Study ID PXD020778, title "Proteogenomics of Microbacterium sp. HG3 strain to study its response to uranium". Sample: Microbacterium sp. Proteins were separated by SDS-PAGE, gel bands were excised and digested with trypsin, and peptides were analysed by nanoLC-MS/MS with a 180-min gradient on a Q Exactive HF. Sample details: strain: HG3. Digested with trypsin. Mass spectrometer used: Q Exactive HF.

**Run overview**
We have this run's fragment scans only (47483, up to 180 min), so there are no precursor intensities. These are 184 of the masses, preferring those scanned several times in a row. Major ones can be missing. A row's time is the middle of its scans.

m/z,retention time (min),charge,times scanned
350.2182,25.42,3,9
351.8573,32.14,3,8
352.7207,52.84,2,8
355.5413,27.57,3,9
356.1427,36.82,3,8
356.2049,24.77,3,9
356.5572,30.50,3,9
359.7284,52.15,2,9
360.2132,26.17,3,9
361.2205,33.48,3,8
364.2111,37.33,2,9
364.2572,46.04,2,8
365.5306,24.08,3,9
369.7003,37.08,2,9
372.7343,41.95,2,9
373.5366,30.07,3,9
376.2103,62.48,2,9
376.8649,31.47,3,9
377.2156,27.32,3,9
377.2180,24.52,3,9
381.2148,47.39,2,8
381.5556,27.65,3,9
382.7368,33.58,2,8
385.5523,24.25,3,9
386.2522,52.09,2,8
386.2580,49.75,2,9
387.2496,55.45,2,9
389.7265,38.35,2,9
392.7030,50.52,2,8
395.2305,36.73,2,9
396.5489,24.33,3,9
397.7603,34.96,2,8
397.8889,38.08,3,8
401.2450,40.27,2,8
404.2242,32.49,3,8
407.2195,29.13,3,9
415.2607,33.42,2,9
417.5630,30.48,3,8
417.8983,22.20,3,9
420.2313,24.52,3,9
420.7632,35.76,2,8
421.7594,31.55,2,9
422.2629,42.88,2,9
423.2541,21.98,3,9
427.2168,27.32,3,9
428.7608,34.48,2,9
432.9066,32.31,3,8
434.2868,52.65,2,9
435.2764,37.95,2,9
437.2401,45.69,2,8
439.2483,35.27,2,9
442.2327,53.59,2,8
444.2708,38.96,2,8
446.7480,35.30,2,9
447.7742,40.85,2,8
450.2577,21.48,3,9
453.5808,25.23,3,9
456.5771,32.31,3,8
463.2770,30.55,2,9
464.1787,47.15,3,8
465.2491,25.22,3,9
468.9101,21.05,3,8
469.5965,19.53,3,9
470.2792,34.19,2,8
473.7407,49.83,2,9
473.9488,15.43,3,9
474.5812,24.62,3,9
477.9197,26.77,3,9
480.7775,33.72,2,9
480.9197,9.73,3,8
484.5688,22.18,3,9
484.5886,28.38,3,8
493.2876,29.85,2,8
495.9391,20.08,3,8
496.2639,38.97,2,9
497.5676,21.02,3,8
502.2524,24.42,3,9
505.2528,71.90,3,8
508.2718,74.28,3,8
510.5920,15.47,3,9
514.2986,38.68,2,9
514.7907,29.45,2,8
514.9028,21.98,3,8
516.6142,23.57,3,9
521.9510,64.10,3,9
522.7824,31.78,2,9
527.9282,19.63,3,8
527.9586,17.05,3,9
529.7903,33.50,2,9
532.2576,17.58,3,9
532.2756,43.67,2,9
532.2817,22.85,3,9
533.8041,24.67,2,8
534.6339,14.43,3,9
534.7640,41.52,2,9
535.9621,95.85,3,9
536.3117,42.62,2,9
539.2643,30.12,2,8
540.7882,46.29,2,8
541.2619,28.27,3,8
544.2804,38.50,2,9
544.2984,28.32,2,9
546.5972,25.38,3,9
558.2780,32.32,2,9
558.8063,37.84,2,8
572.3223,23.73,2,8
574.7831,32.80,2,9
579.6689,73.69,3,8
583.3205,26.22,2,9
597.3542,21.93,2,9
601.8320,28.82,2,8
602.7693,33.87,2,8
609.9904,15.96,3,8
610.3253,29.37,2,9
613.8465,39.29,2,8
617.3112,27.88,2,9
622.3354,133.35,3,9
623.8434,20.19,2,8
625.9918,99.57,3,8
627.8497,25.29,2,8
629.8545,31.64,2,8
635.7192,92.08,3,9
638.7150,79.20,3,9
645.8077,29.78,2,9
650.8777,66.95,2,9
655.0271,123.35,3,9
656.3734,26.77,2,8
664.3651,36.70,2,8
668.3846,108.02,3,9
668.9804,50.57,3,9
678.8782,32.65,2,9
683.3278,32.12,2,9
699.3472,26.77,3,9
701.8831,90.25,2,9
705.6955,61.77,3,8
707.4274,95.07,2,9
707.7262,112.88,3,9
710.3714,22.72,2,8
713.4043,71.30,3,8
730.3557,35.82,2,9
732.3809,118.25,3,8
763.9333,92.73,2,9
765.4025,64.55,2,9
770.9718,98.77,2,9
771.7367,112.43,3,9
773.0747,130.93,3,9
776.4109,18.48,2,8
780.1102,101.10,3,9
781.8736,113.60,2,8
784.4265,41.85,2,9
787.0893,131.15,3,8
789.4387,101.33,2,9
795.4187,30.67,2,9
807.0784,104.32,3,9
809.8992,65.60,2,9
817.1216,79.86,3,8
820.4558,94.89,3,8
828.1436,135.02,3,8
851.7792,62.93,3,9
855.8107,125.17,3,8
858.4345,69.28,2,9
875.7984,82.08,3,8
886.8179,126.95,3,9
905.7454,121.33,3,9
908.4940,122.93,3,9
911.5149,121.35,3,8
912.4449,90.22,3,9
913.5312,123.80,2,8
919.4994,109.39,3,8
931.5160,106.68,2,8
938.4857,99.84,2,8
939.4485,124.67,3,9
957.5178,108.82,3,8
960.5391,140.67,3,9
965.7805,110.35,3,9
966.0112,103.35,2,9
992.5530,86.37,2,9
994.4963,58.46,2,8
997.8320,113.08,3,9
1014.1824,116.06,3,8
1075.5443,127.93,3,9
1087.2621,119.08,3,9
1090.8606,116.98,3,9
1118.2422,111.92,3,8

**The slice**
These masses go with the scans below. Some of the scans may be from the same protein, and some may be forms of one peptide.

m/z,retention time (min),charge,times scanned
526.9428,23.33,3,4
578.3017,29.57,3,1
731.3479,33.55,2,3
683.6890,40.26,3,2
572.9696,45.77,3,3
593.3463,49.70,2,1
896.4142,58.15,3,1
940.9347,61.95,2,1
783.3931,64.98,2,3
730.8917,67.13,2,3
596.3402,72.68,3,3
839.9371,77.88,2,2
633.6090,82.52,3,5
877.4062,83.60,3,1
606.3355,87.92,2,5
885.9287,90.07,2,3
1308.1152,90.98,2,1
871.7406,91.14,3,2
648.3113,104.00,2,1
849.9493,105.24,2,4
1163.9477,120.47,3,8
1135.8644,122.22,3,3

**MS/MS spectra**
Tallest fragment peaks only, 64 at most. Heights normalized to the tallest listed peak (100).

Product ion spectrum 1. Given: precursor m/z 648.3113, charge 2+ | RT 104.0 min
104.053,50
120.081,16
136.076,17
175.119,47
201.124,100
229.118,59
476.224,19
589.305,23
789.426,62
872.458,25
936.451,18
Peak assignments: 175.12 [y1] | 476.22 [y3] | 589.31 [y4] | 789.43 [y6] | 936.45 [y7] | 229.12 [b2] | 872.46 [y7-CH4SO] | 201.12 [a2] | 104.05 [immonium M]
ID: DLMM[Oxidation]SILWDR
Conf.: almost certain

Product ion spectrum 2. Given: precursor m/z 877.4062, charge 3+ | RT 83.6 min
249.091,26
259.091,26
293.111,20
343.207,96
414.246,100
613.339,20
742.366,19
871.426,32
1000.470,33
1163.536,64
Peak assignments: 343.21 [y3] | 414.25 [y4] | 613.34 [y6] | 871.43 [y8] | 1000.47 [y9] | 1163.54 [y10] | 249.09 [b2] | 259.09 [internal EE] | 293.11 [internal YE]
ID: TM[Oxidation]VYLGLADEEEVYEEEAQAPAR with an M+1 precursor
Conf.: highly likely

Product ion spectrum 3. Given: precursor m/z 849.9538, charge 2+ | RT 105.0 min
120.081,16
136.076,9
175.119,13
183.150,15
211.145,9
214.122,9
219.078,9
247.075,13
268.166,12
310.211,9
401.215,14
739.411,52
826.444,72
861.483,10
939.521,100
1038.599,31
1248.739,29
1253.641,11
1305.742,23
Peak assignments: 175.12 [y1] | 401.22 [y3] | 739.41 [y6] | 826.44 [y7] | 939.52 [y8] | 1038.60 [y9] | 1248.74 [y11] | 247.08 [b2] | 219.08 [a2] | 183.15 [internal PL-CO] | 211.15 [internal PL] | 268.17 [internal GPL] | 310.21 [internal PLV] | 120.08 [immonium F]
ID: DMFGPLVLSPQLPER
Conf.: highly likely

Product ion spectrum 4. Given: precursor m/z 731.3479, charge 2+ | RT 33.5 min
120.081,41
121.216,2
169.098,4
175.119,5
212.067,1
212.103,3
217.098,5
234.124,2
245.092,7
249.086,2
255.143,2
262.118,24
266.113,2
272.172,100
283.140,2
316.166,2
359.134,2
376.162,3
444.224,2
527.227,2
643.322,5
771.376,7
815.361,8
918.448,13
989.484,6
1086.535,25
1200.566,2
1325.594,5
Peak assignments: 175.12 [y1] | 272.17 [y2] | 643.32 [y5] | 771.38 [y6] | 918.45 [y7] | 989.48 [y8] | 1086.54 [y9] | 1200.57 [y10] | 262.12 [b2] | 376.16 [b3] | 255.14 [y2-NH3] | 245.09 [b2-NH3] | 359.13 [b3-NH3] | 527.23 [b5-NH3] | 234.12 [a2] | 169.10 [internal PA] | 212.10 [internal NP] | 283.14 [internal NPA] | 316.17 [internal PAF] | 444.22 [internal PAFQ] | 120.08 [immonium F]
ID: FNNPAFQQQDPR
Conf.: almost certain

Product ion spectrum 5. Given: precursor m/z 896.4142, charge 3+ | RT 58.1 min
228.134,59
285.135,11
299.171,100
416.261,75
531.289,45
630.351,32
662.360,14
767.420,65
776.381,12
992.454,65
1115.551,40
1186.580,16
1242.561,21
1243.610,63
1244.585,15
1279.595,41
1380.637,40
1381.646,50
Peak assignments: 416.26 [y4] | 531.29 [y5] | 630.35 [y6] | 767.42 [y7] | 1115.55 [y10] | 1186.58 [y11] | 1243.61 [y12] | 662.36 [b7] | 1242.56 [b12] | 285.14 [internal HF]
ID: SAVGPIHFAC[Carbamidomethyl]SDMAGAGYQHVDGAIR
Conf.: highly likely
Another precursor seems to contribute: LNALTSSLSEATEQEAK [z=2] - 228.13 [b2] | 299.17 [b3] | 776.38 [y7] | 992.45 [y9] | 1279.60 [y12] | 1380.64 [y13]

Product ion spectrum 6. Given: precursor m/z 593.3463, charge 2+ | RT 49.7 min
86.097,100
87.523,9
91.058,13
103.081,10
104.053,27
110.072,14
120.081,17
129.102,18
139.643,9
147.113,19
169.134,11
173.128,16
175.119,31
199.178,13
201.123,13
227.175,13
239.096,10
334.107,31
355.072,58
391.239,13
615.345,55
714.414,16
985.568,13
Peak assignments: 175.12 [y1] | 615.35 [y5] | 714.41 [y6] | 985.57 [y9] | 201.12 [b2] | 173.13 [a2] | 86.10 [immonium L/I]
ID: VTSALVPLTER
Conf.: highly likely

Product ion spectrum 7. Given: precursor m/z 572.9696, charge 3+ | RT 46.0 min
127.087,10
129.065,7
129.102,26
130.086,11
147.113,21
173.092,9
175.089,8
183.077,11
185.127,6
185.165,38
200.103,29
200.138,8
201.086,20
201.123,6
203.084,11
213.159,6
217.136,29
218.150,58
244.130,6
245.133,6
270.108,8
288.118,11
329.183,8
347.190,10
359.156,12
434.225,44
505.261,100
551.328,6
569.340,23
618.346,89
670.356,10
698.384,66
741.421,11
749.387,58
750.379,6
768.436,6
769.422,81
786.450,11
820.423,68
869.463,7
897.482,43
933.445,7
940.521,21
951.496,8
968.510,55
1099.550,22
Peak assignments: 147.11 [y1] | 218.15 [y2] | 347.19 [y3] | 434.23 [y4] | 505.26 [y5] | 618.35 [y6] | 749.39 [y7] | 820.42 [y8] | 213.16 [b2] | 569.34 [b5] | 698.38 [b6] | 769.42 [b7] | 897.48 [b8] | 968.51 [b9] | 1099.55 [b10] | 750.38 [b14++] | 129.10 [y1-H2O] | 130.09 [y1-NH3] | 200.14 [y2-H2O] | 201.12 [y2-NH3] | 329.18 [y3-H2O] | 244.13 [y5-H2O++] | 551.33 [b5-H2O] | 951.50 [b9-NH3] | 185.17 [a2] | 741.42 [a7] | 940.52 [a9] | 173.09 [internal AE-CO] | 175.09 [internal AM-CO] | 183.08 [internal AE-H2O] | 185.13 [internal IA] | 200.10 [internal AQ] | 201.09 [internal AE] | 203.08 [internal AM] | 217.14 [internal MI-CO] | 245.13 [internal MI] | 270.11 [internal ASE-H2O] | 288.12 [internal ASE] | 359.16 [internal ASEA]
ID: VLRAEEAQAMIASEAK
Conf.: almost certain

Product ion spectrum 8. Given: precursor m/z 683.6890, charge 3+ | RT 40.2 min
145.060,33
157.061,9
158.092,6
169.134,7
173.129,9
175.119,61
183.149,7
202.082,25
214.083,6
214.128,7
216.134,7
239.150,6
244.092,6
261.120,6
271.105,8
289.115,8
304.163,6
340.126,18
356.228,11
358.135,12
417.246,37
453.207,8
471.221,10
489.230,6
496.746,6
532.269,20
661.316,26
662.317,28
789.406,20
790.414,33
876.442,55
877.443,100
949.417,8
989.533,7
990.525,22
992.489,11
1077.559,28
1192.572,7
Peak assignments: -
ID: none found

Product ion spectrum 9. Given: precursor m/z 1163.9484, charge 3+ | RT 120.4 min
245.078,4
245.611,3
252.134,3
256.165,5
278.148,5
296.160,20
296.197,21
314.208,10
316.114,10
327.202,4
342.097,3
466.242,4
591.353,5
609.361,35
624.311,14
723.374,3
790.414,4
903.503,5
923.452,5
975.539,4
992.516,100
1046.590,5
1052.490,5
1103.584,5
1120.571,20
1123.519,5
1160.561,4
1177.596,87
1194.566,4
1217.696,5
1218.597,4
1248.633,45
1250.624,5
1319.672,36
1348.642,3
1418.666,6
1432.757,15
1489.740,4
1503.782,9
Peak assignments: 466.24 [y4] | 624.31 [y6] | 723.37 [y7] | 992.52 [y10] | 1120.57 [y11] | 1177.60 [y12] | 1248.63 [y13] | 1319.67 [y14] | 1432.76 [y15] | 1503.78 [y16] | 314.21 [b3] | 609.36 [b6] | 1046.59 [b11] | 1160.56 [y12-NH3] | 296.20 [b3-H2O] | 591.35 [b6-H2O] | 245.08 [internal DE] | 256.17 [internal AAL] | 278.15 [internal PPT-H2O] | 296.16 [internal PPT] | 316.11 [internal EAD] | 327.20 [internal AALA]
ID: VTLPPTPPATAGIEADEAALAALAAGQPATVSASGFR
Conf.: highly likely

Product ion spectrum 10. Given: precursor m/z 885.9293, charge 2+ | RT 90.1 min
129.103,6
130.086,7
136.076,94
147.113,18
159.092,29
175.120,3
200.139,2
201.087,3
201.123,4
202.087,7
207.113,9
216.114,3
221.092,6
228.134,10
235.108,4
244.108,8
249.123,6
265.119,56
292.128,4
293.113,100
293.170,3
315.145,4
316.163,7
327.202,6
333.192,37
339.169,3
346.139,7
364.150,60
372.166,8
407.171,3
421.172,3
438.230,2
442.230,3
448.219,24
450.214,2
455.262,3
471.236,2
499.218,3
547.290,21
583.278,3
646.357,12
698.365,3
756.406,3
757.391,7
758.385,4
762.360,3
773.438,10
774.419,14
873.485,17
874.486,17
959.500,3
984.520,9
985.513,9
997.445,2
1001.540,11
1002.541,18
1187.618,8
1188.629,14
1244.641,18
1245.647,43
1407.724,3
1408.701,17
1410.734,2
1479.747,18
Peak assignments: 147.11 [y1] | 333.19 [y2] | 448.22 [y3] | 547.29 [y4] | 646.36 [y5] | 774.42 [y6] | 873.49 [y7] | 1001.54 [y8] | 1187.62 [y9] | 1244.64 [y10] | 293.11 [b2] | 364.15 [b3] | 997.45 [b8] | 129.10 [y1-H2O] | 130.09 [y1-NH3] | 316.16 [y2-NH3] | 756.41 [y6-H2O] | 757.39 [y6-NH3] | 984.52 [y8-NH3] | 346.14 [b3-H2O] | 265.12 [a2] | 200.14 [internal QV-CO] | 201.09 [internal EA] | 207.11 [internal AY-CO] | 216.11 [internal GW-CO] | 221.09 [internal YG] | 228.13 [internal QV] | 235.11 [internal AY] | 244.11 [internal GW] | 292.13 [internal AYG] | 315.15 [internal WQ] | 327.20 [internal VQV] | 372.17 [internal GWQ] | 407.17 [internal YGW] | 421.17 [internal EAYG] | 442.23 [internal QVVD] | 455.26 [internal QVQV] | 471.24 [internal GWQV] | 136.08 [immonium Y] | 159.09 [immonium W] | 874.49 [y7 M+1]
ID: YEAYGWQVQVVDWK
Conf.: almost certain

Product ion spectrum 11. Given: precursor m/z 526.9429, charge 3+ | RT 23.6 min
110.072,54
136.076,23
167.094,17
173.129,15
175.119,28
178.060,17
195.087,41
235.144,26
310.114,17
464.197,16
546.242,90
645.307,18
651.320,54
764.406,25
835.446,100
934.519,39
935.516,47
Peak assignments: 175.12 [y1] | 651.32 [y5] | 764.41 [y6] | 835.45 [y7] | 934.52 [y8] | 195.09 [b2] | 310.11 [b3] | 546.24 [b5] | 645.31 [b6] | 167.09 [a2] | 110.07 [immonium H] | 136.08 [immonium Y]
ID: GHDVHVVALNQAYR
Conf.: almost certain

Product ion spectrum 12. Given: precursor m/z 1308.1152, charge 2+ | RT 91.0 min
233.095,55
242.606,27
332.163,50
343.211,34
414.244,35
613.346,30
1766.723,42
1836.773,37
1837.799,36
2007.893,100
Peak assignments: 343.21 [y3] | 414.24 [y4] | 613.35 [y6] | 233.10 [b2] | 332.16 [b3]
ID: TMVYLGLADEEEVYEEEAQAPAR with an M+2 precursor
Conf.: about even

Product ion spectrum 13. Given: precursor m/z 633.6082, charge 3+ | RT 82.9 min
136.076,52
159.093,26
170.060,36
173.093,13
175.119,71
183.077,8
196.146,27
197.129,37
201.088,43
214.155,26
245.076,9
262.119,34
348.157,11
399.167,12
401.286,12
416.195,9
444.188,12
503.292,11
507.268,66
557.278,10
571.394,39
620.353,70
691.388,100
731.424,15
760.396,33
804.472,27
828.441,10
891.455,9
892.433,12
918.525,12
Peak assignments: -
ID: not identified

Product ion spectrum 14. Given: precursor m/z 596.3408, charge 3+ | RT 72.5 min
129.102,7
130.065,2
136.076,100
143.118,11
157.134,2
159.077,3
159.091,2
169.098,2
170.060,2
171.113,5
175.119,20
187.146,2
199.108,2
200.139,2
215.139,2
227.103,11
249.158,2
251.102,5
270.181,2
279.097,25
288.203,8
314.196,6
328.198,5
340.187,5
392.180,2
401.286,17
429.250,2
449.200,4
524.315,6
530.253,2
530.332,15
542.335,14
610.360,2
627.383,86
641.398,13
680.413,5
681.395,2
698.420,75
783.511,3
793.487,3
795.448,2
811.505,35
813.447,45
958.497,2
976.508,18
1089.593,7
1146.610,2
Peak assignments: 627.38 [y5] | 698.42 [y6] | 811.51 [y7] | 169.10 [b2] | 976.51 [b8] | 1089.59 [b9] | 958.50 [b8-H2O] | 159.09 [immonium W]
ID: APM[Oxidation]AFWKKIAWPVLI
Conf.: highly likely

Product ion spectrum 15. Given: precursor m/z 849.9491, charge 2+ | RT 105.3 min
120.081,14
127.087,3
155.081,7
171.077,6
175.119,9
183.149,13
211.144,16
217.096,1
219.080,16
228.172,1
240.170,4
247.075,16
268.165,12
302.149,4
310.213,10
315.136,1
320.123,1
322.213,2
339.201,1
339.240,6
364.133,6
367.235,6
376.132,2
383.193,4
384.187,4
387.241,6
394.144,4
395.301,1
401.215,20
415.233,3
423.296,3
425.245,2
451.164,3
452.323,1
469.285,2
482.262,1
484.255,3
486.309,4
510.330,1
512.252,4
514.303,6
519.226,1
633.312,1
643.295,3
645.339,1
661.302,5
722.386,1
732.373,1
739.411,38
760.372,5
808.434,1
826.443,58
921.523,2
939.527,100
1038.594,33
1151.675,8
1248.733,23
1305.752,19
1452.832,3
The same precursor as scan 3 and at about the same time. Shared peaks include that scan's b2, y1, y3, y6, y7, y8, y9 and y11.
Peak assignments: 175.12 [y1] | 401.22 [y3] | 514.30 [y4] | 739.41 [y6] | 826.44 [y7] | 939.53 [y8] | 1038.59 [y9] | 1151.68 [y10] | 1248.73 [y11] | 1305.75 [y12] | 1452.83 [y13] | 247.08 [b2] | 394.14 [b3] | 451.16 [b4] | 661.30 [b6] | 760.37 [b7] | 384.19 [y3-NH3] | 722.39 [y6-NH3] | 808.43 [y7-H2O] | 921.52 [y8-H2O] | 376.13 [b3-H2O] | 643.30 [b6-H2O] | 219.08 [a2] | 732.37 [a7] | 127.09 [internal GP-CO] | 155.08 [internal GP] | 183.15 [internal PL-CO] | 211.14 [internal PL] | 268.17 [internal GPL] | 302.15 [internal FGP] | 310.21 [internal PLV] | 339.20 [internal PQL] | 367.24 [internal GPLV] | 415.23 [internal FGPL] | 423.30 [internal PLVL] | 510.33 [internal PLVLS] | 120.08 [immonium F]
ID: DMFGPLVLSPQLPER
Conf.: almost certain

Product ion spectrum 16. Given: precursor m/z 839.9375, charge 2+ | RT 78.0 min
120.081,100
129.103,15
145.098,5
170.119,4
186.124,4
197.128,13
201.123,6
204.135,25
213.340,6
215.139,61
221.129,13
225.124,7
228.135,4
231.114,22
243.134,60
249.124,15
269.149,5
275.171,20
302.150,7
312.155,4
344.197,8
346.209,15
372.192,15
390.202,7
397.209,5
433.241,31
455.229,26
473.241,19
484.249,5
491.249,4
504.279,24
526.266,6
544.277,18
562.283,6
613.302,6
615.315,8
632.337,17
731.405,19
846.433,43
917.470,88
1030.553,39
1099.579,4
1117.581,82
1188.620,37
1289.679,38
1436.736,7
Peak assignments: 204.14 [y2] | 275.17 [y3] | 346.21 [y4] | 433.24 [y5] | 504.28 [y6] | 632.34 [y7] | 731.41 [y8] | 846.43 [y9] | 917.47 [y10] | 1030.55 [y11] | 1117.58 [y12] | 1188.62 [y13] | 1289.68 [y14] | 1436.74 [y15] | 243.13 [b2] | 390.20 [b3] | 491.25 [b4] | 562.28 [b5] | 129.10 [y1-H2O] | 186.12 [y2-H2O] | 615.32 [y7-NH3] | 1099.58 [y12-H2O] | 225.12 [b2-H2O] | 372.19 [b3-H2O] | 473.24 [b4-H2O] | 544.28 [b5-H2O] | 215.14 [a2] | 201.12 [internal SL] | 221.13 [internal FT-CO] | 228.14 [internal VQ] | 231.11 [internal FT-H2O] | 249.12 [internal FT] | 120.08 [immonium F]
ID: ELFTASLADVQASAAGK
Conf.: almost certain

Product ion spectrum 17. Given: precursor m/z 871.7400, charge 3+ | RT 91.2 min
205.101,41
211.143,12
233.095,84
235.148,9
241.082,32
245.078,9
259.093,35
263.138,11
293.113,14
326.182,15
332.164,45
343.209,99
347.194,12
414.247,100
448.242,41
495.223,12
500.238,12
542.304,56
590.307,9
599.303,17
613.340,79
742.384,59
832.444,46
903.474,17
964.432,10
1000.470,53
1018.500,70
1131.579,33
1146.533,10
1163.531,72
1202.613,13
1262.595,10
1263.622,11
Peak assignments: 343.21 [y3] | 414.25 [y4] | 542.30 [y5] | 613.34 [y6] | 742.38 [y7] | 1000.47 [y9] | 1163.53 [y10] | 1262.60 [y11] | 233.10 [b2] | 332.16 [b3] | 495.22 [b4] | 326.18 [y3-NH3] | 263.14 [y5-NH3++] | 590.31 [b5-H2O] | 205.10 [a2] | 241.08 [internal EE-H2O] | 245.08 [internal DE] | 259.09 [internal EE] | 293.11 [internal YE]
ID: TMVYLGLADEEEVYEEEAQAPAR
Conf.: almost certain
Another precursor seems to contribute: SDSPLVGTGM[Oxidation]EGYTAIDAGDVITAEK [z=3] - 347.19 [y3] | 448.24 [y4] | 500.24 [b5] | 599.30 [b6] | 832.44 [y8] | 903.47 [y9] | 1018.50 [y10]

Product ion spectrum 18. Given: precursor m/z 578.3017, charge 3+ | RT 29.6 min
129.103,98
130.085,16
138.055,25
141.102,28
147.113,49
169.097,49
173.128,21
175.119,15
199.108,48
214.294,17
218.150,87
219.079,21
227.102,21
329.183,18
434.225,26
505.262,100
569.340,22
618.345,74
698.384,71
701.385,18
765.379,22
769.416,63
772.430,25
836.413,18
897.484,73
Relative to scan 7, the neutral mass is about 16.00 Da heavier. The peaks in common include scan 7's b6, b7, b8, y1, y2, y4, y5 and y6. Shifted by that mass: scan 7's y7 to 765.38, y8 to 836.41.
Peak assignments: 147.11 [y1] | 218.15 [y2] | 434.23 [y4] | 505.26 [y5] | 618.35 [y6] | 765.38 [y7] | 836.41 [y8] | 569.34 [b5] | 698.38 [b6] | 769.42 [b7] | 897.48 [b8] | 129.10 [y1-H2O] | 130.09 [y1-NH3] | 329.18 [y3-H2O] | 701.39 [y7-CH4SO] | 219.08 [internal AM[Oxidation]]
ID: VLRAEEAQAM[Oxidation]IASEAK
Conf.: almost certain

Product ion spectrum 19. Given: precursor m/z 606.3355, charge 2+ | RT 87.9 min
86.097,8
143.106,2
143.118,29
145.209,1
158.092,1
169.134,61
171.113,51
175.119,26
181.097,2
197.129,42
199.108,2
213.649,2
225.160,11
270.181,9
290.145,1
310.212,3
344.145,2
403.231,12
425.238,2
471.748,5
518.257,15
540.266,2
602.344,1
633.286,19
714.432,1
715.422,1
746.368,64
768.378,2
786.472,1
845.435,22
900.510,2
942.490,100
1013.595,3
Peak assignments: 175.12 [y1] | 290.15 [y2] | 403.23 [y3] | 518.26 [y4] | 633.29 [y5] | 746.37 [y6] | 845.44 [y7] | 942.49 [y8] | 471.75 [y8++] | 171.11 [b2] | 270.18 [b3] | 158.09 [y1-NH3] | 143.12 [a2] | 169.13 [internal VP-CO] | 197.13 [internal VP] | 310.21 [internal LVP] | 344.15 [internal LDD] | 425.24 [internal PVLD] | 540.27 [internal PVLDD] | 86.10 [immonium L/I]
ID: GLVPVLDDLDR
Conf.: almost certain

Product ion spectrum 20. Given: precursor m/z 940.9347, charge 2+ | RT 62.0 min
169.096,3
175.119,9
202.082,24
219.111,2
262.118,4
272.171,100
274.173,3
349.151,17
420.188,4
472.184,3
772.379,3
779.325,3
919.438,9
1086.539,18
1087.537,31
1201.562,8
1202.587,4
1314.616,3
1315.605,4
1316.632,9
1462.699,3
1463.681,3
Compared with scan 4, the neutral mass is about 419.17 Da heavier. Recurring here: scan 4's y1, y2 and y9.
Peak assignments: 175.12 [y1] | 272.17 [y2] | 1086.54 [y9] | 1314.62 [y11] | 202.08 [b2] | 349.15 [b3] | 420.19 [b4] | 169.10 [internal PA] | 219.11 [internal FA] | 262.12 [internal NF]
ID: SNFAFNNPAFQQQDPR
Conf.: highly likely

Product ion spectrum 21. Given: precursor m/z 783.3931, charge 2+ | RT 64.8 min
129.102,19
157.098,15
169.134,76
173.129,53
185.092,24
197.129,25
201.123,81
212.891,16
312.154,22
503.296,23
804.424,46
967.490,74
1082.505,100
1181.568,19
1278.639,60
Peak assignments: 503.30 [y5] | 804.42 [y8] | 967.49 [y9] | 1082.51 [y10] | 1181.57 [y11] | 1278.64 [y12] | 201.12 [b2] | 173.13 [a2] | 157.10 [internal SP-CO] | 169.13 [internal PV-CO] | 185.09 [internal SP] | 197.13 [internal PV] | 312.15 [internal PVD]
ID: SLSPVDYDSVAASVR
Conf.: almost certain

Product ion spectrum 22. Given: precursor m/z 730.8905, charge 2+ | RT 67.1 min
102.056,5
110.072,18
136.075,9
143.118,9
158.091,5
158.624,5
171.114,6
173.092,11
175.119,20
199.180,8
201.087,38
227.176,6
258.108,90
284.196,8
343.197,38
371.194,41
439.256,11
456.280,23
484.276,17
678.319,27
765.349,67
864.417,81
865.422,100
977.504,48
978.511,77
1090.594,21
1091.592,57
Peak assignments: 175.12 [y1] | 678.32 [y5] | 765.35 [y6] | 864.42 [y7] | 977.50 [y8] | 1090.59 [y9] | 201.09 [b2] | 258.11 [b3] | 371.19 [b4] | 484.28 [b5] | 158.09 [y1-NH3] | 173.09 [a2] | 343.20 [a4] | 456.28 [a5] | 143.12 [internal GL-CO] | 171.11 [internal GL] | 199.18 [internal LL-CO] | 227.18 [internal LL] | 284.20 [internal GLL] | 102.06 [immonium E] | 136.08 [immonium Y]
ID: AEGLLIVSPEYNR
Conf.: almost certain

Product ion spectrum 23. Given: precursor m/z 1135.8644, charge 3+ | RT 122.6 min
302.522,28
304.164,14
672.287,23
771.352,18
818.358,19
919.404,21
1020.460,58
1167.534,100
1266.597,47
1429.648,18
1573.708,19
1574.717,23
Peak assignments: 304.16 [y2] | 818.36 [y7] | 919.40 [y8] | 1020.46 [y9] | 1167.53 [y10] | 1266.60 [y11] | 1429.65 [y12] | 1573.71 [y14] | 672.29 [b7] | 771.35 [b8] | 1574.72 [y14 M+1]
ID: VADEDAAVELANDTTFGLGSYVFTTDAEQAER
Conf.: highly likely

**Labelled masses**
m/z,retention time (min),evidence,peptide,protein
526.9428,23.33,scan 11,GHDVHVVALNQAYR,-
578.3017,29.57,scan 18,VLRAEEAQAM[Oxidation]IASEAK,-
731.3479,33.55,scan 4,FNNPAFQQQDPR,Bax inhibitor-1/YccA family protein (A0AAJ5VCX9)
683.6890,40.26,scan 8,unlabelled,-
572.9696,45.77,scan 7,VLRAEEAQAMIASEAK,-
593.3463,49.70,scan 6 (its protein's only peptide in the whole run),VTSALVPLTER,Metalloregulator ArsR/SmtB family transcription factor (A0AAJ5VBU0) (rests on one peptide)
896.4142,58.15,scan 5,SAVGPIHFAC[Carbamidomethyl]SDMAGAGYQHVDGAIR,-
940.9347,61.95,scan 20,SNFAFNNPAFQQQDPR,Bax inhibitor-1/YccA family protein (A0AAJ5VCX9)
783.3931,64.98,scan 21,SLSPVDYDSVAASVR,Alpha-ketoacid dehydrogenase subunit beta (A0ACD4B147)
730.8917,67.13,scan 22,AEGLLIVSPEYNR,-
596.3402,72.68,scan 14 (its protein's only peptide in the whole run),APM[Oxidation]AFWKKIAWPVLI,Probable peptidoglycan glycosyltransferase FtsW (A0A147F7Q6) (rests on one peptide)
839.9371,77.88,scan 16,ELFTASLADVQASAAGK,-
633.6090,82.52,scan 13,unlabelled,-
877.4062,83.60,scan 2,TM[Oxidation]VYLGLADEEEVYEEEAQAPAR with an M+1 precursor,-
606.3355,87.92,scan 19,GLVPVLDDLDR,grpE
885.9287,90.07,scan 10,YEAYGWQVQVVDWK,-
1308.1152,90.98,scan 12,TMVYLGLADEEEVYEEEAQAPAR with an M+2 precursor (uncertain),-
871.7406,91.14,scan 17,TMVYLGLADEEEVYEEEAQAPAR,-
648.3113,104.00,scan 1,DLMM[Oxidation]SILWDR,-
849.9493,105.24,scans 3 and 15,DMFGPLVLSPQLPER,ParA family protein (A0ACD4BA50)
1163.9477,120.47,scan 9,VTLPPTPPATAGIEADEAALAALAAGQPATVSASGFR,-
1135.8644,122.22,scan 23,VADEDAAVELANDTTFGLGSYVFTTDAEQAER,-

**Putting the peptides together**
- Scans 4 and 20: 2 peptides of Bax inhibitor-1/YccA family protein (PWF71_04670, A0AAJ5VCX9, Microbacterium maritypicum). These scans cover residues 2-17 of its 308 residues.